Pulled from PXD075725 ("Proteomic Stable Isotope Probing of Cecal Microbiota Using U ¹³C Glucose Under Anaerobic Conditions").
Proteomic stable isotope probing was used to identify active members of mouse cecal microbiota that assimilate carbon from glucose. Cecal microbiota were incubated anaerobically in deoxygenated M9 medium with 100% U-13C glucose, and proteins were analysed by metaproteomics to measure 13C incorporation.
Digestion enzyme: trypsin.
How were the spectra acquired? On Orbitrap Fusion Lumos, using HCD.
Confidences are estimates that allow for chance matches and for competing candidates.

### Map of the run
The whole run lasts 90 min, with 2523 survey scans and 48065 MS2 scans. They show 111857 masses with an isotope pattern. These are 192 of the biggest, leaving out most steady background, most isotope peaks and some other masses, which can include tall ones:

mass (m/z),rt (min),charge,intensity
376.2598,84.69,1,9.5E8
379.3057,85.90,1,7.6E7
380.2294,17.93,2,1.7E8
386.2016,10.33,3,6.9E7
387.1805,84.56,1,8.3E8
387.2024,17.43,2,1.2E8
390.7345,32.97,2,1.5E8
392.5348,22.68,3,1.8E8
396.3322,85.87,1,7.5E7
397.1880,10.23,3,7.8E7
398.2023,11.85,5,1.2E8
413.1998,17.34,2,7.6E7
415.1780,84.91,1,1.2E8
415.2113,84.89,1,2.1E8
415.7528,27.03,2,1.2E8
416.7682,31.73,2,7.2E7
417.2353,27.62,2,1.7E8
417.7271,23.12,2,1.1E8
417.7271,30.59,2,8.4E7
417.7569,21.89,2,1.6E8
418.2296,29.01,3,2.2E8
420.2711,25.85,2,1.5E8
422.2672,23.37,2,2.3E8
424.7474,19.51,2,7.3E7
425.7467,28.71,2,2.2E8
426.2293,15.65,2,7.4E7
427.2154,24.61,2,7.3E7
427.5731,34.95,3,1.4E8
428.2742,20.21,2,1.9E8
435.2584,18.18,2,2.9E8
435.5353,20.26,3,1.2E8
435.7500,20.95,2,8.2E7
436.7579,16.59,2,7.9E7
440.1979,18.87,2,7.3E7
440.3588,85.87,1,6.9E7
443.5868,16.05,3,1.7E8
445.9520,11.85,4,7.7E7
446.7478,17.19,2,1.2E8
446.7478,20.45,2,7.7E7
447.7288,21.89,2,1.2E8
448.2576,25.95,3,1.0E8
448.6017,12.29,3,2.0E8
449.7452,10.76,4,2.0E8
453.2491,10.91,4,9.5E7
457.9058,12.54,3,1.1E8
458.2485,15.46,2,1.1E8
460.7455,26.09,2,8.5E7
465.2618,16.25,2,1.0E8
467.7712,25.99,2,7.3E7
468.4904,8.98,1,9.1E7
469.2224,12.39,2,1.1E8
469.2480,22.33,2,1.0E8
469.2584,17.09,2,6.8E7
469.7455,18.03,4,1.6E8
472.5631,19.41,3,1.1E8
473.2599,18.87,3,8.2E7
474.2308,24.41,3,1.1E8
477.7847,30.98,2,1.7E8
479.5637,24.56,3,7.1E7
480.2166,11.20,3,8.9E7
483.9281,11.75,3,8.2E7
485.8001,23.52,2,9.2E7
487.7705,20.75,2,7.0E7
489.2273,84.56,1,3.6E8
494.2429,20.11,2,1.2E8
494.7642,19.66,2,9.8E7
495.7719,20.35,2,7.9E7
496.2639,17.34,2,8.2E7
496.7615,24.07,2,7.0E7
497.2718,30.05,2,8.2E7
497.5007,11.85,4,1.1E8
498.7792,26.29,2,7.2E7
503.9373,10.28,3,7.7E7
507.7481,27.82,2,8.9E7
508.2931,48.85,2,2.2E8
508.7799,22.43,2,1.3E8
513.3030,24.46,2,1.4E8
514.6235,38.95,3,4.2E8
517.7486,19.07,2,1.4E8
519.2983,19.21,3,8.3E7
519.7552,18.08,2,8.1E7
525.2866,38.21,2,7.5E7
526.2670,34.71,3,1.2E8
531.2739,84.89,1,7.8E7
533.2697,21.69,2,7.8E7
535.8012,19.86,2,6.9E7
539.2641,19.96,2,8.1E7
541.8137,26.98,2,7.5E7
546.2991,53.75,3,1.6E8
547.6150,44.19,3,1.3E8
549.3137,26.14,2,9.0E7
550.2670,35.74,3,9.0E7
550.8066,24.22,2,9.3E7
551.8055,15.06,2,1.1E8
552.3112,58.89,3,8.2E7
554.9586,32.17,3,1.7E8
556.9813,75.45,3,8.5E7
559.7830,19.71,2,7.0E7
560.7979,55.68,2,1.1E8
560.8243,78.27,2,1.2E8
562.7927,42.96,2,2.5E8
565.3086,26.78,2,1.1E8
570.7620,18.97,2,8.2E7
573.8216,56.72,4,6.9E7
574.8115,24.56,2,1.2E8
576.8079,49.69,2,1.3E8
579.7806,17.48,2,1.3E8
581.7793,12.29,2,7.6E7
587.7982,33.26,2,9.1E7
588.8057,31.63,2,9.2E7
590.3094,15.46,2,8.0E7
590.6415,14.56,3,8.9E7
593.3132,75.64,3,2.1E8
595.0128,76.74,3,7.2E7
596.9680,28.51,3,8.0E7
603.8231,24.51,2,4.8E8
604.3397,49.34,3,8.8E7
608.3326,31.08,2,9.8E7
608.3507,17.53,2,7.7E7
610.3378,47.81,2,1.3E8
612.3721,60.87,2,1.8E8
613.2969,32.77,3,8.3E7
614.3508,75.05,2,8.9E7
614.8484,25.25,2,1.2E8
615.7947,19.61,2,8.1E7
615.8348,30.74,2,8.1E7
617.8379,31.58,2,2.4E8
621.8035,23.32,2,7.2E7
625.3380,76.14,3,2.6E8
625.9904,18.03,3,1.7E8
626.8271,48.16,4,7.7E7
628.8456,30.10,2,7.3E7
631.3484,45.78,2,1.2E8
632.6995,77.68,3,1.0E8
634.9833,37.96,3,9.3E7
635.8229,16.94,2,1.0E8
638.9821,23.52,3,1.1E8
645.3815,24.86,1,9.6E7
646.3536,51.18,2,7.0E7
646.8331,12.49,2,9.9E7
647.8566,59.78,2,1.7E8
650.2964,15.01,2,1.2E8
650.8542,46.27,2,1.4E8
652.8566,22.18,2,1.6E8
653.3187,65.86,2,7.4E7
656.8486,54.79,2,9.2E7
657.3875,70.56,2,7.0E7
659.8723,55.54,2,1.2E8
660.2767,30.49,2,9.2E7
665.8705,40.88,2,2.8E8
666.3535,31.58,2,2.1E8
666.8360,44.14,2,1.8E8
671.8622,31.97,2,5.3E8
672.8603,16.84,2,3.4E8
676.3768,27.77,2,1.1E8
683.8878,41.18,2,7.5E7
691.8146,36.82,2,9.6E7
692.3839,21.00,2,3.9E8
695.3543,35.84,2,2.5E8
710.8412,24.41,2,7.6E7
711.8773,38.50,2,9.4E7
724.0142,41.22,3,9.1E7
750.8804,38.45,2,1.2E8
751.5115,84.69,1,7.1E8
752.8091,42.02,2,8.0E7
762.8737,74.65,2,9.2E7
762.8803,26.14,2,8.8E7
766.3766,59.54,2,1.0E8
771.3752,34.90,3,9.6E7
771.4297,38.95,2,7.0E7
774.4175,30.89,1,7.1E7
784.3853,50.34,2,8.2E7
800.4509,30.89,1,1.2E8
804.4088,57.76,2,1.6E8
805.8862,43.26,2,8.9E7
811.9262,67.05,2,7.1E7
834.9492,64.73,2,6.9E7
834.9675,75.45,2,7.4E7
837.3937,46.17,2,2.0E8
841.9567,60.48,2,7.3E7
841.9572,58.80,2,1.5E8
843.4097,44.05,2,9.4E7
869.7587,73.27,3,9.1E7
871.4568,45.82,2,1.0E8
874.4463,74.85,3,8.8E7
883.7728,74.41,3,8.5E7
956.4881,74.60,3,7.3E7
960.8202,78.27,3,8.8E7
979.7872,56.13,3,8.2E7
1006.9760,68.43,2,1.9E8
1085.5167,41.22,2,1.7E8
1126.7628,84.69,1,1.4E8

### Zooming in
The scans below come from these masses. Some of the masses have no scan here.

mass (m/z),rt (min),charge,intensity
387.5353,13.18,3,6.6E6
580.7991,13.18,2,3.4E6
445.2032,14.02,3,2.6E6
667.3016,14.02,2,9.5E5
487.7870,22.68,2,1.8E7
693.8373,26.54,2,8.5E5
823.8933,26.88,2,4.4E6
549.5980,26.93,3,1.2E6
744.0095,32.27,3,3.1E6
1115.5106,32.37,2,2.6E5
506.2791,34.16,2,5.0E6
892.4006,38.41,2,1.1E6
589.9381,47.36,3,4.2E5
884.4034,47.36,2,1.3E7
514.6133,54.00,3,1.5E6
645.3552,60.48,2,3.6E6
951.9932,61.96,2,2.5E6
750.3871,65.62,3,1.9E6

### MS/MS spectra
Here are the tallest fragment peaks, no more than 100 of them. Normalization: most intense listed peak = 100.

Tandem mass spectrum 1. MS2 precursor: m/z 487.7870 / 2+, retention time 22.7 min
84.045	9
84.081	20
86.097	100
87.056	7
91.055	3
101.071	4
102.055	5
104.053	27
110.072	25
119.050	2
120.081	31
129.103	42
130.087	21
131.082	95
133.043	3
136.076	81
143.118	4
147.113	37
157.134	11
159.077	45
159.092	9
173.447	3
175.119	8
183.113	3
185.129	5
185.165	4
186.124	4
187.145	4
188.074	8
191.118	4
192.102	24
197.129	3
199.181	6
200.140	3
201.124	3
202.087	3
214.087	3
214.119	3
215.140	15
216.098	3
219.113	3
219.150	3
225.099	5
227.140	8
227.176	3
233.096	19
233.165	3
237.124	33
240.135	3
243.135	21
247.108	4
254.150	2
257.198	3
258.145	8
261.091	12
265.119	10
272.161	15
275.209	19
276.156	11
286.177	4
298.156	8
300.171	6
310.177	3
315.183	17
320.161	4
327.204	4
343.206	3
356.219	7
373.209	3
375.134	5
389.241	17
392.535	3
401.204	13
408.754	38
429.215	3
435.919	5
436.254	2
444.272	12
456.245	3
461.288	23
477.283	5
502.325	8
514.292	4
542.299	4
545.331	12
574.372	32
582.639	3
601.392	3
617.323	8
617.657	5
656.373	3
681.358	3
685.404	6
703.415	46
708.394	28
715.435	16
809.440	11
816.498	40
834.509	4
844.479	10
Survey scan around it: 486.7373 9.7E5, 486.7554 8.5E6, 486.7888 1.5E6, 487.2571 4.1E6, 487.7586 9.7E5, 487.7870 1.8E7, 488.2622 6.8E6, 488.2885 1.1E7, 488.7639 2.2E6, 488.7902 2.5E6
Putative IDs:
1. SALEIWKK 0.99
Explained peaks: 84.045 [immonium E-H2O]; 84.081 [immonium K-NH3]; 86.097 [immonium L/I]; 102.055 [immonium E]; 129.103 [y1-H2O]; 130.087 [y1-NH3]; 131.082 [a2]; 147.113 [y1]; 157.134 [internal AL-CO]; 159.077 [b2]; 159.092 [immonium W]; 185.129 [internal AL]; 215.140 [internal LE-CO]; 243.135 [internal LE]; 254.150 [b3-H2O]; 257.198 [y2-H2O]; 272.161 [b3]; 275.209 [y2]; 300.171 [internal IW]; 315.183 [internal WK]; 343.206 [y5-H2O 2+]; 356.219 [internal LEI]; 373.209 [a4]; 401.204 [b4]; 408.754 [y6 2+]; 429.215 [internal EIW]; 444.272 [y7 2+]; 461.288 [y3]; 514.292 [b5]; 542.299 [internal LEIW]; 574.372 [y4]; 685.404 [y5-H2O]; 703.415 [y5]; 816.498 [y6]
Probably co-isolated: MENVILEK, 2+, precursor 488.26. Ions: 261.091 [b2]; 276.156 [y2]; 375.134 [b3]; 389.241 [y3]; 502.325 [y4]; 601.392 [y5]; 715.435 [y6]; 844.479 [y7]

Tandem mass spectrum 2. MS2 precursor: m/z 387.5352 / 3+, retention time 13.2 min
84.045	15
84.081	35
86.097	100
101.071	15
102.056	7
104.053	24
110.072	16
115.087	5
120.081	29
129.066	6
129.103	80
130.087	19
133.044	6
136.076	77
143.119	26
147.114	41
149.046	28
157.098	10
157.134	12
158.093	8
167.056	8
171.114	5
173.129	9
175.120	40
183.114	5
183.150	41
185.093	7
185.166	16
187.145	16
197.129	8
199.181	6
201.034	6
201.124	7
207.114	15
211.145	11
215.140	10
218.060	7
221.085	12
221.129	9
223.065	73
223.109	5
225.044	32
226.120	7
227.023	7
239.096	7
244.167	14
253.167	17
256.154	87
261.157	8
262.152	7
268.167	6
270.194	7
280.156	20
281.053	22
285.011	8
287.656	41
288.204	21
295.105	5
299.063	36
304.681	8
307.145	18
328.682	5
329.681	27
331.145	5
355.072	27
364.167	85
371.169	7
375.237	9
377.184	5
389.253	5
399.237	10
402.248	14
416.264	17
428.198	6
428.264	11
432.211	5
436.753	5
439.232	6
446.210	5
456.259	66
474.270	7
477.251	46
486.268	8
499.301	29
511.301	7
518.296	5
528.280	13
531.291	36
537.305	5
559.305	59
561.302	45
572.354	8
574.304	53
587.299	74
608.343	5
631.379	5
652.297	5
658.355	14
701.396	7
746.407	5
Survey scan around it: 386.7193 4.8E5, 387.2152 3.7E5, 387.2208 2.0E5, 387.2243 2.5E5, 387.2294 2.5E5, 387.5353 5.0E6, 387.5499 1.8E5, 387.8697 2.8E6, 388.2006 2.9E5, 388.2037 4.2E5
Putative IDs:
1. IREGMPIGC(cam)K 0.99
Explained peaks: 84.045 [immonium E-H2O]; 84.081 [immonium K-NH3]; 86.097 [immonium L/I]; 102.056 [immonium E]; 104.053 [immonium M]; 129.103 [y1-H2O]; 130.087 [y1-NH3]; 133.044 [immonium C(cam)]; 147.114 [y1]; 253.167 [b2-NH3]; 268.167 [internal PIG]; 270.194 [b2]; 287.656 [y5 2+]; 307.145 [y2]; 331.145 [internal IGC(cam)]; 364.167 [y3]; 399.237 [b3]; 428.198 [internal PIGC(cam)]; 428.264 [a4]; 439.232 [b4-NH3]; 446.210 [y8 2+]; 456.259 [b4]; 477.251 [y4]; 559.305 [a5]; 574.304 [y5]; 587.299 [b5]

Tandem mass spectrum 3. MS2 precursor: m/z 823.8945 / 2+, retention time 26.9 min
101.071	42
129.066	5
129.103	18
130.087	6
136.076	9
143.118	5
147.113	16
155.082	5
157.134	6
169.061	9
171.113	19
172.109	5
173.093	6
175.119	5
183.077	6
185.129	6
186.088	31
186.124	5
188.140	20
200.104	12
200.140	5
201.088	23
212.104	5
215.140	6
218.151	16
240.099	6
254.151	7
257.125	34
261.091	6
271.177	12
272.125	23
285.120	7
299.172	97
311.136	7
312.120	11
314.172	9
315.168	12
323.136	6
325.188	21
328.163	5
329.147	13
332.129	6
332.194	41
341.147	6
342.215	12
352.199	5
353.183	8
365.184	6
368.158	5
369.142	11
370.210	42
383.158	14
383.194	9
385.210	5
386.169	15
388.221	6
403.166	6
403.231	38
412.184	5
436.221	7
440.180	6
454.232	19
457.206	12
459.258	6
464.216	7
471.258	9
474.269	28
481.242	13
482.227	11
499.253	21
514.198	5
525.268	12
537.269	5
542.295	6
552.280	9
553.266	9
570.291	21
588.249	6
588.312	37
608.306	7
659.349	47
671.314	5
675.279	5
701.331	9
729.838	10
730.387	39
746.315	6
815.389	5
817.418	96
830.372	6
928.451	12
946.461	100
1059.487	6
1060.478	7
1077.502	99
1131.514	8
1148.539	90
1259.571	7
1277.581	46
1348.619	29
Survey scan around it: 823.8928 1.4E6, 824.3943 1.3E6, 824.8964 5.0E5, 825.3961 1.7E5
Putative IDs:
1. LGQAEAMESAANAANAK 0.99
Explained peaks: 101.071 [immonium Q]; 129.103 [y1-H2O]; 130.087 [y1-NH3]; 143.118 [a2]; 147.113 [y1]; 171.113 [b2]; 172.109 [internal QA-CO]; 173.093 [internal AE-CO]; 183.077 [internal AE-H2O]; 186.088 [internal GQ]; 200.104 [internal QA]; 200.140 [y2-H2O]; 201.088 [internal AE]; 218.151 [y2]; 257.125 [internal GQA]; 261.091 [internal ME]; 271.177 [a3]; 272.125 [internal AEA]; 299.172 [b3]; 311.136 [internal QAE-H2O]; 315.168 [y3-NH3]; 328.163 [internal AANA]; 329.147 [internal QAE]; 332.129 [internal EAM]; 332.194 [y3]; 342.215 [a4]; 352.199 [b4-H2O]; 353.183 [b4-NH3]; 370.210 [b4]; 386.169 [internal GQAE]; 403.166 [internal AEAM]; 403.231 [y4]; 471.258 [a5]; 474.269 [y5]; 481.242 [b5-H2O]; 482.227 [b5-NH3]; 499.253 [b5]; 542.295 [a6]; 552.280 [b6-H2O]; 553.266 [b6-NH3]; 570.291 [b6]; 588.312 [y6]; 659.349 [y7]; 701.331 [b7]; 729.838 [y15-H2O 2+]; 730.387 [y8]; 815.389 [parent-NH3 2+]; 817.418 [y9]; 830.372 [b8]; 928.451 [y10-H2O]; 946.461 [y10]; 1059.487 [b11]; 1060.478 [y11-NH3]; 1077.502 [y11]; 1131.514 [y12-NH3]; 1148.539 [y12]; 1259.571 [y13-H2O]; 1277.581 [y13]; 1348.619 [y14]

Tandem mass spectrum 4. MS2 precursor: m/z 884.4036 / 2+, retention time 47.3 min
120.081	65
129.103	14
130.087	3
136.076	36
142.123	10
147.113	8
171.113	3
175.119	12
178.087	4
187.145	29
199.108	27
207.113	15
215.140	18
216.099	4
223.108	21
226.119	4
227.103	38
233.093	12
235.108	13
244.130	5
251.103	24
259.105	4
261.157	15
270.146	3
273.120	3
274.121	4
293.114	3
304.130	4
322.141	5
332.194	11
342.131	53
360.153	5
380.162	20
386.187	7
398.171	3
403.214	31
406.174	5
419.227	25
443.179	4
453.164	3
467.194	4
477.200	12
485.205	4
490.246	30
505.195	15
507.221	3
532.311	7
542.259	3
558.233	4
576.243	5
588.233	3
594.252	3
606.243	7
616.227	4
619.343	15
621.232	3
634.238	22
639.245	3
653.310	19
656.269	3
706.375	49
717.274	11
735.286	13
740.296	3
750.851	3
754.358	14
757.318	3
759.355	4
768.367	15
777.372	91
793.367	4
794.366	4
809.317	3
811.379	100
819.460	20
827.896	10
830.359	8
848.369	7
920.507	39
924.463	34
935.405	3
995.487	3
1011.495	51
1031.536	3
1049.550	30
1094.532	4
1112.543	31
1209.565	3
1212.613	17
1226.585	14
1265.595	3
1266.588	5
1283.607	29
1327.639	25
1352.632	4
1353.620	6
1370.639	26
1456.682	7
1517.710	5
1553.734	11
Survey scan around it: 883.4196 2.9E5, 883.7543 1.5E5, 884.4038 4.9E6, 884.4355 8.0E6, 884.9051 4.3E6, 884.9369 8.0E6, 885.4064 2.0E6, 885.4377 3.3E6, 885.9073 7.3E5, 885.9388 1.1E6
Putative IDs:
1. YSFSGNTSIGTYSPMR 0.99
Explained peaks: 120.081 [immonium F]; 136.076 [immonium Y]; 171.113 [internal IG]; 175.119 [y1]; 207.113 [internal SF-CO]; 216.099 [internal NT]; 223.108 [a2]; 233.093 [b2-H2O]; 235.108 [internal SF]; 251.103 [b2]; 259.105 [internal SGN]; 273.120 [internal GNT]; 304.130 [internal SFS-H2O]; 322.141 [internal SFS]; 360.153 [internal SGNT]; 380.162 [b3-H2O]; 386.187 [y3-NH3]; 398.171 [b3]; 403.214 [y3]; 406.174 [internal FSGN]; 467.194 [b4-H2O]; 485.205 [b4]; 490.246 [y4]; 639.245 [b6-NH3]; 653.310 [y5]; 656.269 [b6]; 740.296 [b7-NH3]; 750.851 [y14-NH3 2+]; 754.358 [y6]; 757.318 [b7]; 759.355 [y14 2+]; 793.367 [y7-H2O]; 794.366 [y15-NH3 2+]; 811.379 [y7]; 924.463 [y8]; 1011.495 [y9]; 1094.532 [y10-H2O]; 1112.543 [y10]; 1209.565 [y11-NH3]; 1226.585 [y11]; 1265.595 [y12-H2O]; 1266.588 [y12-NH3]; 1283.607 [y12]; 1352.632 [y13-H2O]; 1353.620 [y13-NH3]; 1370.639 [y13]; 1517.710 [y14]
Probably co-isolated: ITPEDYETISSLSANK, 2+, precursor 884.43. Ions: 147.113 [y1]; 215.140 [b2]; 261.157 [y2]; 332.194 [y3]; 419.227 [y4]; 532.311 [y5]; 619.343 [y6]; 706.375 [y7]; 819.460 [y8]; 848.369 [b7]; 920.507 [y9]; 1049.550 [y10]; 1212.613 [y11]; 1327.639 [y12]; 1456.682 [y13]; 1553.734 [y14]

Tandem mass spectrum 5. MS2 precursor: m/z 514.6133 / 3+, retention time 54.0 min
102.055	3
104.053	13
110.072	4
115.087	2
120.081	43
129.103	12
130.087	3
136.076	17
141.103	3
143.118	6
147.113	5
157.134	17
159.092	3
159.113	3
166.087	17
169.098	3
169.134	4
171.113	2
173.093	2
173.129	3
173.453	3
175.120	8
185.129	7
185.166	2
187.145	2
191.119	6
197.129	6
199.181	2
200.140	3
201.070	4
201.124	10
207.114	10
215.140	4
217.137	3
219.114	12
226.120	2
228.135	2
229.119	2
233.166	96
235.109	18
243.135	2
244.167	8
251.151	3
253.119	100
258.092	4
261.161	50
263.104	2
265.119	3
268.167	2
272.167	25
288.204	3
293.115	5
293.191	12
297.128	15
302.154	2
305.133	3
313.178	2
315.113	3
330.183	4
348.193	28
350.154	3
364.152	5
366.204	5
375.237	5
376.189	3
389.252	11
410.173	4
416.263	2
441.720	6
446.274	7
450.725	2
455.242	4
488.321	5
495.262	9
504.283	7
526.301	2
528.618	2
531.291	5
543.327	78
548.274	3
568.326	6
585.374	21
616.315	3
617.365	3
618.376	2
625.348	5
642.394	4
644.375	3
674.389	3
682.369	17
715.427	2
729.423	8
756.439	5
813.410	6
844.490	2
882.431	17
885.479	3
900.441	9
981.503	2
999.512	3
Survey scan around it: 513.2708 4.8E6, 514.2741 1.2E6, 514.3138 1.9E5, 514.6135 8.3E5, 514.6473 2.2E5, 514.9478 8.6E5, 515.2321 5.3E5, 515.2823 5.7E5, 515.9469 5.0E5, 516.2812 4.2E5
Putative IDs:
1. HLGFLGGMSVPAVTR 0.99
Explained peaks: 104.053 [immonium M]; 110.072 [immonium H]; 120.081 [immonium F]; 175.120 [y1]; 228.135 [internal LGG]; 251.151 [b2]; 268.167 [internal VPA]; 272.167 [y5 2+]; 313.178 [b6 2+]; 375.237 [y3]; 441.720 [b9-H2O 2+]; 446.274 [y4]; 450.725 [b9 2+]; 455.242 [b4]; 526.301 [y5-NH3]; 543.327 [y5]; 568.326 [b5]; 625.348 [b6]; 642.394 [y6]; 682.369 [b7]; 729.423 [y7]; 813.410 [b8]; 882.431 [b9-H2O]; 900.441 [b9]; 981.503 [b10-H2O]; 999.512 [b10]

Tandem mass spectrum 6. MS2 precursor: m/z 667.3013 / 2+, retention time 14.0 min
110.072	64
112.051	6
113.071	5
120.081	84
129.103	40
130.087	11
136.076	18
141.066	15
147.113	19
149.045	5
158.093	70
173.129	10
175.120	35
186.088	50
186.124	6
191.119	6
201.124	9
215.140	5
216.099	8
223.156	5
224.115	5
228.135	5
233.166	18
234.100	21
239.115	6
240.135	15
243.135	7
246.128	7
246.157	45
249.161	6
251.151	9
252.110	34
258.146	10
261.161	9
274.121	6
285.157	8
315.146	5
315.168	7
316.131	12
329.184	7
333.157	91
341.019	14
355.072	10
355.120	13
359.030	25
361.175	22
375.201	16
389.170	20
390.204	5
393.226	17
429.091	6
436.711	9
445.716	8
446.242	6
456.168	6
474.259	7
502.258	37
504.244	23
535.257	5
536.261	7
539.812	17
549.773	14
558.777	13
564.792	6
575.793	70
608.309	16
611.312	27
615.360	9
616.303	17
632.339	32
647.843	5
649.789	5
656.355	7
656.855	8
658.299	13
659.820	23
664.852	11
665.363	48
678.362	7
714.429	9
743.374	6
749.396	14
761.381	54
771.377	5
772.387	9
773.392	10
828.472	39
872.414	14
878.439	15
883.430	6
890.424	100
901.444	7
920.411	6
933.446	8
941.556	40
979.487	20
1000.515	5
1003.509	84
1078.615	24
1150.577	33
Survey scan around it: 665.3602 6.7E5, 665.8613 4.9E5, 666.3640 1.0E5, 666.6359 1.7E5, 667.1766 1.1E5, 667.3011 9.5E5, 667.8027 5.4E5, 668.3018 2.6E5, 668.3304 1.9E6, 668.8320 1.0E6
Putative IDs:
1. C(cam)GHTEAAVDFAR 0.99
Explained peaks: 110.072 [immonium H]; 120.081 [immonium F]; 158.093 [y1-NH3]; 175.120 [y1]; 246.157 [y2]; 355.120 [b3]; 375.201 [y7 2+]; 393.226 [y3]; 456.168 [b4]; 549.773 [y10-H2O 2+]; 558.777 [y10 2+]; 658.299 [parent-H2O 2+]; 678.362 [y6]; 749.396 [y7]; 878.439 [y8]; 979.487 [y9]

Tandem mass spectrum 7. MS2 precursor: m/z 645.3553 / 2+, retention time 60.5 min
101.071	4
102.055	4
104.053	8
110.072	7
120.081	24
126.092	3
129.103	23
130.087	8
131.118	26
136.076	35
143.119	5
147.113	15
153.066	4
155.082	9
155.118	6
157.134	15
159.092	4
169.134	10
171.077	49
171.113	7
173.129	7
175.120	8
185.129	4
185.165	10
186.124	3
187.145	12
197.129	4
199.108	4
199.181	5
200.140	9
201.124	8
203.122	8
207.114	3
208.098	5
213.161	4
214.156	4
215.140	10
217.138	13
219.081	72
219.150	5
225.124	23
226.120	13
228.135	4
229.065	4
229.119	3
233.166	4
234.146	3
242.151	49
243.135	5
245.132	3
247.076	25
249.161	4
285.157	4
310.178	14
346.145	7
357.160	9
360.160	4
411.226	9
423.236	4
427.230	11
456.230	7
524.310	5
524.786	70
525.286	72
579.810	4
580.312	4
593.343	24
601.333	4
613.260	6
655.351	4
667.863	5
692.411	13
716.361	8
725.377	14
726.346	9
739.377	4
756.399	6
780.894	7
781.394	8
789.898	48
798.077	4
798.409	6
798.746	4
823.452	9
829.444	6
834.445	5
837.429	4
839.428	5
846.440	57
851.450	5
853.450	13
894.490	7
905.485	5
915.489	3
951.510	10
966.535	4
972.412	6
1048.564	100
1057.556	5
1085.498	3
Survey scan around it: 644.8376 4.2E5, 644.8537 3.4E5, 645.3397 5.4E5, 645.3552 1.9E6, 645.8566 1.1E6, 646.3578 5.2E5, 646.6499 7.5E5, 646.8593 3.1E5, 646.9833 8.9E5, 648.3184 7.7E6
Putative IDs:
1. IQPGAMVGLFTR 0.99
Explained peaks: 101.071 [immonium Q]; 104.053 [immonium M]; 120.081 [immonium F]; 175.120 [y1]; 214.156 [a2]; 225.124 [b2-NH3]; 226.120 [internal PGA]; 242.151 [b2]; 357.160 [internal PGAM]; 423.236 [y3]; 456.230 [internal PGAMV]; 524.786 [y10 2+]; 525.286 [y10 2+ M+1]; 579.810 [y11-H2O 2+]; 580.312 [y11-H2O 2+ M+1]; 593.343 [y5]; 692.411 [y6]; 823.452 [y7]; 894.490 [y8]; 951.510 [y9]; 1048.564 [y10]

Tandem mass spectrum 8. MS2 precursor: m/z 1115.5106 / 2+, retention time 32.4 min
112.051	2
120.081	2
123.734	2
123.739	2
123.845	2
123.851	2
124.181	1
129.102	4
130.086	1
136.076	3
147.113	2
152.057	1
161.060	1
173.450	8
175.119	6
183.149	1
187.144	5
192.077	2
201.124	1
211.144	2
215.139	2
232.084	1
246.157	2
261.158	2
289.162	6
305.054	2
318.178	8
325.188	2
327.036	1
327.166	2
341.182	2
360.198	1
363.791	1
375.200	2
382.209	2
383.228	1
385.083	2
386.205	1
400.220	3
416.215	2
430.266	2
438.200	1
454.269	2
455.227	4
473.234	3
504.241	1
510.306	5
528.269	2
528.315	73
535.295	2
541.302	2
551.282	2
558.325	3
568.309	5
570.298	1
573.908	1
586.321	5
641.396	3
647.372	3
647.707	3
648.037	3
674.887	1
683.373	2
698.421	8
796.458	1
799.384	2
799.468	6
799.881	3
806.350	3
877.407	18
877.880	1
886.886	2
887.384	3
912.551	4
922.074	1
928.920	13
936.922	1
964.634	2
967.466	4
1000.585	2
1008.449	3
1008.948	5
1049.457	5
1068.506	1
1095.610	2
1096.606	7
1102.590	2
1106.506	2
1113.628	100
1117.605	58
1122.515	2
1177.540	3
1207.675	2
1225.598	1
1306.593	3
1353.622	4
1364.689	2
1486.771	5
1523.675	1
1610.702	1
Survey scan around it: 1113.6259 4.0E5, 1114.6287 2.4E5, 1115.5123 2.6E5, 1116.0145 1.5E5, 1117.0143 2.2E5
Putative IDs:
1. TISGVYSSEEKGDPEFEEAR 0.90
Explained peaks: 120.081 [immonium F]; 136.076 [immonium Y]; 175.119 [y1]; 187.144 [a2]; 215.139 [b2]; 246.157 [y2]; 341.182 [b4-H2O]; 375.200 [y3]; 504.241 [y4]; 877.407 [y7]; 877.880 [y15-H2O 2+]; 886.886 [y15 2+]; 887.384 [y15 2+ M+1]; 1008.449 [y18 2+]; 1008.948 [y18 2+ M+1]; 1049.457 [y9]; 1106.506 [parent-H2O 2+]; 1177.540 [y10]; 1306.593 [y11]; 1353.622 [b13]

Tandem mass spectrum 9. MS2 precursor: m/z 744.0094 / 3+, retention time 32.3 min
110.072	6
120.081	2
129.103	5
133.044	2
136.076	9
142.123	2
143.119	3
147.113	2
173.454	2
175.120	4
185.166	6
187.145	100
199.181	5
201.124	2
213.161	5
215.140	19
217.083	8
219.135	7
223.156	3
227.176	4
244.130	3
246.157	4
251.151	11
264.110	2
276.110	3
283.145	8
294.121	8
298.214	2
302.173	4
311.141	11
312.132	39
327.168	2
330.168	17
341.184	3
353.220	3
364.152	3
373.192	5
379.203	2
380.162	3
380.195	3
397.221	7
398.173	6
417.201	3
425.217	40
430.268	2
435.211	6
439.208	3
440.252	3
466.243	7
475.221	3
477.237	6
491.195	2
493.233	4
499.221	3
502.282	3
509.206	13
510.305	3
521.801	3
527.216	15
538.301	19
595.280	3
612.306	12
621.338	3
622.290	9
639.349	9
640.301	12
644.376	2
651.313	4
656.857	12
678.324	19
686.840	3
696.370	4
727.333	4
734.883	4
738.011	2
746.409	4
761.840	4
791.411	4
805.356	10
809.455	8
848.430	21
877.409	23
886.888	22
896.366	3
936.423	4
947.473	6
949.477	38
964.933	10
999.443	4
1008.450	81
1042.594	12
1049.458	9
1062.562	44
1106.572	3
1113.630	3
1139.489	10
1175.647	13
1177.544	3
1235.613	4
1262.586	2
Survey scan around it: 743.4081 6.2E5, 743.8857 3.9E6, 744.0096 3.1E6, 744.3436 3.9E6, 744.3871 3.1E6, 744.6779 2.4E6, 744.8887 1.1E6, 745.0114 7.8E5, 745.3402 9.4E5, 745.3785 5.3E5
The same neutral mass as scan 8, at another charge and at about the same time. Shared peaks include scan 8's b2, y1, y2, y7, y9, y10, y15 2+ and y18 2+.
Putative IDs:
1. TISGVYSSEEKGDPEFEEAR 0.99
Explained peaks: 120.081 [immonium F]; 136.076 [immonium Y]; 175.120 [y1]; 187.145 [a2]; 215.140 [b2]; 244.130 [internal SGV]; 246.157 [y2]; 302.173 [b3]; 341.184 [b4-H2O]; 439.208 [y7 2+]; 440.252 [b5-H2O]; 651.313 [y5]; 738.011 [parent-H2O 3+]; 761.840 [y13 2+]; 805.356 [y14 2+]; 877.409 [y7]; 886.888 [y15 2+]; 936.423 [y16 2+]; 964.933 [y17 2+]; 999.443 [y18-H2O 2+]; 1008.450 [y18 2+]; 1049.458 [y9]; 1177.544 [y10]

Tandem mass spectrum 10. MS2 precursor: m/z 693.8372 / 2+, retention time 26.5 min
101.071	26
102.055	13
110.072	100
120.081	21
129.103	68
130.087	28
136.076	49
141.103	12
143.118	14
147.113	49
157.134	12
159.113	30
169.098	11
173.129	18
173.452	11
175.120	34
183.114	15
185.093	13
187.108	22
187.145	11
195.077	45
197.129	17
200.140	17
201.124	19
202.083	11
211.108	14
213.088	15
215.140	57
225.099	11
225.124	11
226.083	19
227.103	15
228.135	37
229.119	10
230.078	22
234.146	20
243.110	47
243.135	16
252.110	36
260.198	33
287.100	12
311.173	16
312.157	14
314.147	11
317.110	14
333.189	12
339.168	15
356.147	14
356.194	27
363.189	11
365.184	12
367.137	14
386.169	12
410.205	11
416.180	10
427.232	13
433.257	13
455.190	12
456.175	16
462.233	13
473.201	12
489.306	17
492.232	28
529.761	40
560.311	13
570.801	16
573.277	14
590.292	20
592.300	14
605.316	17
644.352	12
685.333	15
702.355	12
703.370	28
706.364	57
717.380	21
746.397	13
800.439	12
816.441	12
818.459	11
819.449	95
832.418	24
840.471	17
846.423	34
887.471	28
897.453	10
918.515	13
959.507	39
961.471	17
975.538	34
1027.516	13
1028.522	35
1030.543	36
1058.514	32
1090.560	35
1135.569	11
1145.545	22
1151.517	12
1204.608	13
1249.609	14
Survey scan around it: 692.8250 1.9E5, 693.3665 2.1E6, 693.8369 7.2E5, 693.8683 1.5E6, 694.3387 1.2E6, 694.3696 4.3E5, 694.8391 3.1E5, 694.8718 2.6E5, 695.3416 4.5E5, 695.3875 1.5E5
Putative IDs:
1. HNDMASLETQLK 0.99
Explained peaks: 101.071 [immonium Q]; 102.055 [immonium E]; 110.072 [immonium H]; 129.103 [y1-H2O]; 130.087 [y1-NH3]; 147.113 [y1]; 252.110 [b2]; 260.198 [y2]; 367.137 [b3]; 489.306 [y4]; 685.333 [parent-NH3 2+]; 818.459 [y7]; 1135.569 [y10]; 1249.609 [y11]

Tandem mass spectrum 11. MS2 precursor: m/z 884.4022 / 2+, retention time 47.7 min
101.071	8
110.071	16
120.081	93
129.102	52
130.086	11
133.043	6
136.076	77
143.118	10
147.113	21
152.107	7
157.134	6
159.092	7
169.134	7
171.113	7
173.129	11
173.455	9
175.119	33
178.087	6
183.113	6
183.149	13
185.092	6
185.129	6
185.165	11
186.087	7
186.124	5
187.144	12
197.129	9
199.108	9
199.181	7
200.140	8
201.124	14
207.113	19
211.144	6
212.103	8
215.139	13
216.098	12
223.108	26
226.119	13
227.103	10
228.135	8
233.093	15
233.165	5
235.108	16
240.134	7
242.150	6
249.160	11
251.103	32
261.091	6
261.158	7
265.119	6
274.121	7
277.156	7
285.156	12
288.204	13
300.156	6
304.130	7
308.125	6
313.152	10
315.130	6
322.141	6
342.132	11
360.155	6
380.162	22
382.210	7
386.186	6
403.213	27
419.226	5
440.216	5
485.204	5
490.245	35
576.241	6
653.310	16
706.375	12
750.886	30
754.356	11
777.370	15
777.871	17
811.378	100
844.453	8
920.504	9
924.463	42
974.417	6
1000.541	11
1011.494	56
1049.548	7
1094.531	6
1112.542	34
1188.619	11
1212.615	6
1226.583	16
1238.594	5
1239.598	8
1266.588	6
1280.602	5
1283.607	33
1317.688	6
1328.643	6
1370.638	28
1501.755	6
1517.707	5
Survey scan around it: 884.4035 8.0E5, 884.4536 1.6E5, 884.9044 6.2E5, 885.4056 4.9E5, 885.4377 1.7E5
The same precursor as scan 4 and at about the same time. Recurring here: scan 4's y7, y8, y9, y10, y11, y12, y13 and y14.
Putative IDs:
1. YSFSGNTSIGTYSPMR 0.99
Explained peaks: 120.081 [immonium F]; 136.076 [immonium Y]; 143.118 [internal IG-CO]; 171.113 [internal IG]; 173.129 [internal SI-CO]; 175.119 [y1]; 183.113 [internal SI-H2O]; 185.092 [internal SP]; 201.124 [internal SI]; 207.113 [internal SF-CO]; 216.098 [internal NT]; 223.108 [a2]; 233.093 [b2-H2O]; 235.108 [internal SF]; 251.103 [b2]; 265.119 [internal TY]; 304.130 [internal SFS-H2O]; 322.141 [internal SFS]; 360.155 [internal SGNT]; 380.162 [b3-H2O]; 386.186 [y3-NH3]; 403.213 [y3]; 485.204 [b4]; 490.245 [y4]; 653.310 [y5]; 754.356 [y6]; 811.378 [y7]; 924.463 [y8]; 1011.494 [y9]; 1094.531 [y10-H2O]; 1112.542 [y10]; 1226.583 [y11]; 1266.588 [y12-NH3]; 1283.607 [y12]; 1370.638 [y13]; 1517.707 [y14]
Probably co-isolated: ITPEDYETISSLSANK, 2+, precursor 884.43. Ions: 147.113 [y1]; 215.139 [b2]; 261.158 [y2]; 419.226 [y4]; 706.375 [y7]; 920.504 [y9]; 1049.548 [y10]; 1212.615 [y11]

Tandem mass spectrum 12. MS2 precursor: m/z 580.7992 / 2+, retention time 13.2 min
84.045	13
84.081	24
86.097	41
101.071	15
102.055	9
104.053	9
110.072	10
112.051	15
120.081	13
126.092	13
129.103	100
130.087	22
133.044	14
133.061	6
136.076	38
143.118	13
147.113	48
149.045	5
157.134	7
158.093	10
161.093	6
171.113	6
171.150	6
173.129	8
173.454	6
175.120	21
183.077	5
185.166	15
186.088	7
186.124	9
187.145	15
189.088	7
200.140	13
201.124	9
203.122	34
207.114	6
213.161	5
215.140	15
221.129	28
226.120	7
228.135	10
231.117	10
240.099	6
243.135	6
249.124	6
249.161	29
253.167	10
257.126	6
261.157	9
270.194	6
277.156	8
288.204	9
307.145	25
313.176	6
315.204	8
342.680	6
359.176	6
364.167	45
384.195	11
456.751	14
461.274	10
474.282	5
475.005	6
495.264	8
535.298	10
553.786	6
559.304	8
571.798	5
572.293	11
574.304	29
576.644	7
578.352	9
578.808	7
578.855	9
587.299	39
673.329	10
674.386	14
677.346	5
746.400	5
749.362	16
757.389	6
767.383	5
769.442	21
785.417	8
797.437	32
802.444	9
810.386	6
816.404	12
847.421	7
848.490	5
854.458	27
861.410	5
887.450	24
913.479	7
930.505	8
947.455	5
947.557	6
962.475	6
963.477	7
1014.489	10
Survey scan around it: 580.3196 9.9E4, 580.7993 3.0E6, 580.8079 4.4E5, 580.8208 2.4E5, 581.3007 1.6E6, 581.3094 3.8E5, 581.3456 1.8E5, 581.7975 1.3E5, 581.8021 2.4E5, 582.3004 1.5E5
The same neutral mass as scan 2, in a different charge state and at about the same time. The peaks in common include scan 2's b2, b5, y1, y2, y3 and y5.
Putative IDs:
1. IREGMPIGC(cam)K 0.99
Explained peaks: 84.045 [immonium E-H2O]; 84.081 [immonium K-NH3]; 86.097 [immonium L/I]; 102.055 [immonium E]; 104.053 [immonium M]; 129.103 [y1-H2O]; 130.087 [y1-NH3]; 133.044 [immonium C(cam)]; 147.113 [y1]; 253.167 [b2-NH3]; 270.194 [b2]; 307.145 [y2]; 342.680 [b6 2+]; 364.167 [y3]; 559.304 [a5]; 571.798 [parent-H2O 2+]; 572.293 [parent-NH3 2+]; 574.304 [y5]; 587.299 [b5]; 769.442 [a7]; 797.437 [b7]; 854.458 [b8]; 1014.489 [b9]

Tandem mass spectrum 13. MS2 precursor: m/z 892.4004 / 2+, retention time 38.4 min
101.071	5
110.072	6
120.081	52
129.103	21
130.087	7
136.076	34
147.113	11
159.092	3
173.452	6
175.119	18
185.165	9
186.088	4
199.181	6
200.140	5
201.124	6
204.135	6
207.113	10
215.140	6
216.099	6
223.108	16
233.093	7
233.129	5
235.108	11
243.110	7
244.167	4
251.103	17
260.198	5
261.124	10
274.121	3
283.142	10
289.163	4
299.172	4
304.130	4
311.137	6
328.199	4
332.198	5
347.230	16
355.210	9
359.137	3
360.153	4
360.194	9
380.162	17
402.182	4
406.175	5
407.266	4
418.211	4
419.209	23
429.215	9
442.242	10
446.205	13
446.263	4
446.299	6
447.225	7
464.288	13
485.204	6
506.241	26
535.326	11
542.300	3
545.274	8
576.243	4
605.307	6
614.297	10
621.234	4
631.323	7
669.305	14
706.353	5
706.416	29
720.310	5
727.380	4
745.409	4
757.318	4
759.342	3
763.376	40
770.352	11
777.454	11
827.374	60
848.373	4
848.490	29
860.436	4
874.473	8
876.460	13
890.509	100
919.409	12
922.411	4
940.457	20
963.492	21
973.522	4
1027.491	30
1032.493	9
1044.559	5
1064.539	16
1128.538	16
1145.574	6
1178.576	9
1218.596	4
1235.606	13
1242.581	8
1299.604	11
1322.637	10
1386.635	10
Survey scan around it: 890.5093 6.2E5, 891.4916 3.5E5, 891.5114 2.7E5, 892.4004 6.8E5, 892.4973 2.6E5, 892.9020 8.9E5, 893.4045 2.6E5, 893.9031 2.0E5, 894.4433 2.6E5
Against scan 4, the neutral mass is about 15.99 Da heavier. Shared peaks include scan 4's b2, b4, b7 and y1. Shifted by that mass: scan 4's y3 to 419.209, y4 to 506.241, y5 to 669.305, y6 to 770.352, y7 to 827.374.
Putative IDs:
1. YSFSGNTSIGTYSPM(ox)R 0.99
Explained peaks: 120.081 [immonium F]; 136.076 [immonium Y]; 175.119 [y1]; 223.108 [a2]; 233.093 [b2-H2O]; 251.103 [b2]; 355.210 [y3-CH4SO]; 360.153 [internal SGNT]; 380.162 [b3-H2O]; 402.182 [y3-NH3]; 406.175 [internal FSGN]; 419.209 [y3]; 442.242 [y4-CH4SO]; 485.204 [b4]; 506.241 [y4]; 605.307 [y5-CH4SO]; 669.305 [y5]; 706.353 [y6-CH4SO]; 757.318 [b7]; 763.376 [y7-CH4SO]; 770.352 [y6]; 827.374 [y7]; 876.460 [y8-CH4SO]; 940.457 [y8]; 963.492 [y9-CH4SO]; 1027.491 [y9]; 1064.539 [y10-CH4SO]; 1128.538 [y10]; 1178.576 [y11-CH4SO]; 1235.606 [y12-CH4SO]; 1242.581 [y11]; 1299.604 [y12]; 1322.637 [y13-CH4SO]; 1386.635 [y13]

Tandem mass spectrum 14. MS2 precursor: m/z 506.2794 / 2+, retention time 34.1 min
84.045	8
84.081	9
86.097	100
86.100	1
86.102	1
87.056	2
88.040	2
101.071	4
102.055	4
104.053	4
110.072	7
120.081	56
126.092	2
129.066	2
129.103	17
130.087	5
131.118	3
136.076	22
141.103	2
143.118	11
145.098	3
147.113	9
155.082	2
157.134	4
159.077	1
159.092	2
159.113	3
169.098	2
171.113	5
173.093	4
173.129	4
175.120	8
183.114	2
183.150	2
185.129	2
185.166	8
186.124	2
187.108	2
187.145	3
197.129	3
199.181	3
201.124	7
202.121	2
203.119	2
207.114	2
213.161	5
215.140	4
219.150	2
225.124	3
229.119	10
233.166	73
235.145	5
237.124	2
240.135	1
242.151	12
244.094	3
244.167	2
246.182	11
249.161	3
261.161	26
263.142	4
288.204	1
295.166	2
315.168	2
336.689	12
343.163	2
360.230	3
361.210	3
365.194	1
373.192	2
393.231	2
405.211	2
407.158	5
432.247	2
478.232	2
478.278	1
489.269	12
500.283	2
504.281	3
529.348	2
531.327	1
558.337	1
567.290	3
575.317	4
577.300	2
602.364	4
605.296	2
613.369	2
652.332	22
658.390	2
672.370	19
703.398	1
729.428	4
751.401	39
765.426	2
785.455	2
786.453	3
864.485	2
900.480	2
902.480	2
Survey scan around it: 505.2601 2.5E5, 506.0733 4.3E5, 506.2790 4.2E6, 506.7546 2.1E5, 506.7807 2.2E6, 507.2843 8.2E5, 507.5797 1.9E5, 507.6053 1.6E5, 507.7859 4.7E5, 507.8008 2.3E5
Putative IDs:
1. FIVYGADVK 0.99
Explained peaks: 84.081 [immonium K-NH3]; 86.097 [immonium L/I]; 88.040 [immonium D]; 101.071 [internal GA-CO]; 120.081 [immonium F]; 129.066 [internal GA]; 129.103 [y1-H2O]; 130.087 [y1-NH3]; 136.076 [immonium Y]; 147.113 [y1]; 185.166 [internal IV-CO]; 213.161 [internal IV]; 233.166 [a2]; 235.145 [internal VY-CO]; 244.094 [internal GAD]; 246.182 [y2]; 261.161 [b2]; 263.142 [internal VY]; 343.163 [internal GADV]; 360.230 [b3]; 361.210 [y3]; 407.158 [internal YGAD]; 432.247 [y4]; 489.269 [y5]; 652.332 [y6]; 751.401 [y7]; 864.485 [y8]

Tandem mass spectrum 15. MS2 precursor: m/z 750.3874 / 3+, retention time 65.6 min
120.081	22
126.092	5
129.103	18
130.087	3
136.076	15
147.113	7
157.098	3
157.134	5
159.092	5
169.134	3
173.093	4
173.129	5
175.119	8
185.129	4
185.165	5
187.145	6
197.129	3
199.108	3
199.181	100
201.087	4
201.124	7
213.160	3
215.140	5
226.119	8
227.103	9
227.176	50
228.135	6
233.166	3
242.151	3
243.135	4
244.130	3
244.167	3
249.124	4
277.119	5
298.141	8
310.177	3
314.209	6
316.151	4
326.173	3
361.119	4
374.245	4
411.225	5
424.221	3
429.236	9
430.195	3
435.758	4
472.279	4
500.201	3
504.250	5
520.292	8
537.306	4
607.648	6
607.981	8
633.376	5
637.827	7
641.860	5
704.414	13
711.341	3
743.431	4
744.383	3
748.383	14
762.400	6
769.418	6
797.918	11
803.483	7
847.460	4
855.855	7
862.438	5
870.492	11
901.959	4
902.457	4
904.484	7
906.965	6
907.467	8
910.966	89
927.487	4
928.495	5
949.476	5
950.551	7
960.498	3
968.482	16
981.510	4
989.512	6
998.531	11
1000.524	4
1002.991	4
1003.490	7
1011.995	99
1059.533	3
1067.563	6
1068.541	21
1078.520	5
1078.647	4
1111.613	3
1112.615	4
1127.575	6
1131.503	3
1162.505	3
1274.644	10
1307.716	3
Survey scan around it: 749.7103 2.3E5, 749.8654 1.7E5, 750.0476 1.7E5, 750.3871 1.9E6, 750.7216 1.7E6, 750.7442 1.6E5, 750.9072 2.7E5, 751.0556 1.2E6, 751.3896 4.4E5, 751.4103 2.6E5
Putative IDs:
1. ILSDPEASENDKFVALTMLR 0.99
Explained peaks: 120.081 [immonium F]; 157.134 [internal AL-CO]; 173.093 [internal EA-CO]; 173.129 [internal LS-CO]; 175.119 [y1]; 185.129 [internal AL]; 187.145 [internal LT-CO]; 197.129 [internal LT-H2O]; 199.108 [internal PE-CO]; 199.181 [a2]; 201.087 [internal EA]; 201.124 [internal LS]; 215.140 [internal LT]; 227.103 [internal PE]; 227.176 [b2]; 244.130 [internal DK]; 298.141 [internal PEA]; 314.209 [b3]; 316.151 [internal LSD]; 411.225 [b4-H2O]; 429.236 [b4]; 520.292 [y4]; 633.376 [y5]; 704.414 [y6]; 744.383 [parent-H2O 3+]; 762.400 [y13 2+]; 797.918 [y14 2+]; 803.483 [y7]; 862.438 [y15 2+]; 901.959 [y16-H2O 2+]; 902.457 [y16-NH3 2+]; 910.966 [y16 2+]; 950.551 [y8]; 968.482 [y17 2+]; 1002.991 [y18-H2O 2+]; 1003.490 [y18-NH3 2+]; 1011.995 [y18 2+]; 1059.533 [y19-H2O 2+]; 1068.541 [y19 2+]; 1078.647 [y9]; 1307.716 [y11]
Probably co-isolated: ILFEQGYILNYK, 2+, precursor 750.91. Ions: 147.113 [y1]; 310.177 [y2]; 374.245 [b3]; 424.221 [y3]; 537.306 [y4]; 998.531 [y8]; 1127.575 [y9]; 1274.644 [y10]

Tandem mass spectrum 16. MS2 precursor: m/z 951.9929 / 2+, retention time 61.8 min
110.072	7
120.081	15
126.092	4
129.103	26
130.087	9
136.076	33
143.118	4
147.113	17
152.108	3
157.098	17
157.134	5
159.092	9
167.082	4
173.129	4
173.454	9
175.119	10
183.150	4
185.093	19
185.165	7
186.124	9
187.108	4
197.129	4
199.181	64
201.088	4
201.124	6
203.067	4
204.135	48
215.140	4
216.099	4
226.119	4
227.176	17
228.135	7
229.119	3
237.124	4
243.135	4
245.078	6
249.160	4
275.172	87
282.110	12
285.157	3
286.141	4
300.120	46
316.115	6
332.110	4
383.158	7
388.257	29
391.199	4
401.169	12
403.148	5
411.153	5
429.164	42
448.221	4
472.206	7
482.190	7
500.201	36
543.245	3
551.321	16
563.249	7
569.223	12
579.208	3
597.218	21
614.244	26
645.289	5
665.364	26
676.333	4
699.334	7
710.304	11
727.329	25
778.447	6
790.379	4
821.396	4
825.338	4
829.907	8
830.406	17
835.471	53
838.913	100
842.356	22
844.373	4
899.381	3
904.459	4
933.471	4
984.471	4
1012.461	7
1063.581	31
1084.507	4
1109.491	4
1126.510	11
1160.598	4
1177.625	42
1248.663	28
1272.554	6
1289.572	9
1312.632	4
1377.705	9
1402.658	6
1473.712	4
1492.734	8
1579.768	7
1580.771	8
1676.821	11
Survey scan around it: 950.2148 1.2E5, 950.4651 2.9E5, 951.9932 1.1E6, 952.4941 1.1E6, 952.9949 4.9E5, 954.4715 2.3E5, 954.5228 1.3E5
Putative IDs:
1. LIPSDEANLDGLNYIAGK 0.99
Explained peaks: 129.103 [y1-H2O]; 130.087 [y1-NH3]; 136.076 [immonium Y]; 147.113 [y1]; 157.098 [internal PS-CO]; 167.082 [internal PS-H2O]; 185.093 [internal PS]; 186.124 [y2-H2O]; 187.108 [y2-NH3]; 199.181 [a2]; 201.088 [internal EA]; 201.124 [internal LD-CO]; 203.067 [internal SD]; 204.135 [y2]; 227.176 [b2]; 228.135 [internal NL]; 229.119 [internal LD]; 245.078 [internal DE]; 275.172 [y3]; 282.110 [internal PSD-H2O]; 285.157 [internal GLN]; 286.141 [internal LDG]; 300.120 [internal PSD]; 316.115 [internal DEA]; 332.110 [internal SDE]; 388.257 [y4]; 391.199 [internal LNY]; 403.148 [internal SDEA]; 429.164 [internal PSDE]; 448.221 [internal GLNY]; 500.201 [internal PSDEA]; 551.321 [y5]; 614.244 [internal PSDEAN]; 665.364 [y6]; 778.447 [y7]; 790.379 [y15 2+]; 829.907 [y16-H2O 2+]; 830.406 [y16-NH3 2+]; 835.471 [y8]; 838.913 [y16 2+]; 933.471 [y9-NH3]; 1063.581 [y10]; 1160.598 [y11-NH3]; 1177.625 [y11]; 1248.663 [y12]; 1377.705 [y13]; 1492.734 [y14]; 1579.768 [y15]; 1580.771 [y15 M+1]; 1676.821 [y16]

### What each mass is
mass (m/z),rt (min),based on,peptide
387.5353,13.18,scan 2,IREGMPIGC(cam)K
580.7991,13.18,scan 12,IREGMPIGC(cam)K
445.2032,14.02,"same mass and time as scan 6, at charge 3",C(cam)GHTEAAVDFAR
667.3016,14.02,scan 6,C(cam)GHTEAAVDFAR
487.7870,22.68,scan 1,SALEIWKK
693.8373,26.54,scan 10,HNDMASLETQLK
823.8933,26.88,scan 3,LGQAEAMESAANAANAK
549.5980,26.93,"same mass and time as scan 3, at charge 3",LGQAEAMESAANAANAK
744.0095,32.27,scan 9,TISGVYSSEEKGDPEFEEAR
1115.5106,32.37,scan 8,TISGVYSSEEKGDPEFEEAR
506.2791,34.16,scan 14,FIVYGADVK
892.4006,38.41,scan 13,YSFSGNTSIGTYSPM(ox)R
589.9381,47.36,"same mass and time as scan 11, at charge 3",YSFSGNTSIGTYSPMR
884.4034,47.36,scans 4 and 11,YSFSGNTSIGTYSPMR
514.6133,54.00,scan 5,HLGFLGGMSVPAVTR
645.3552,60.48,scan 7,IQPGAMVGLFTR
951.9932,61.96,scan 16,LIPSDEANLDGLNYIAGK
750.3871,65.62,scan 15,ILSDPEASENDKFVALTMLR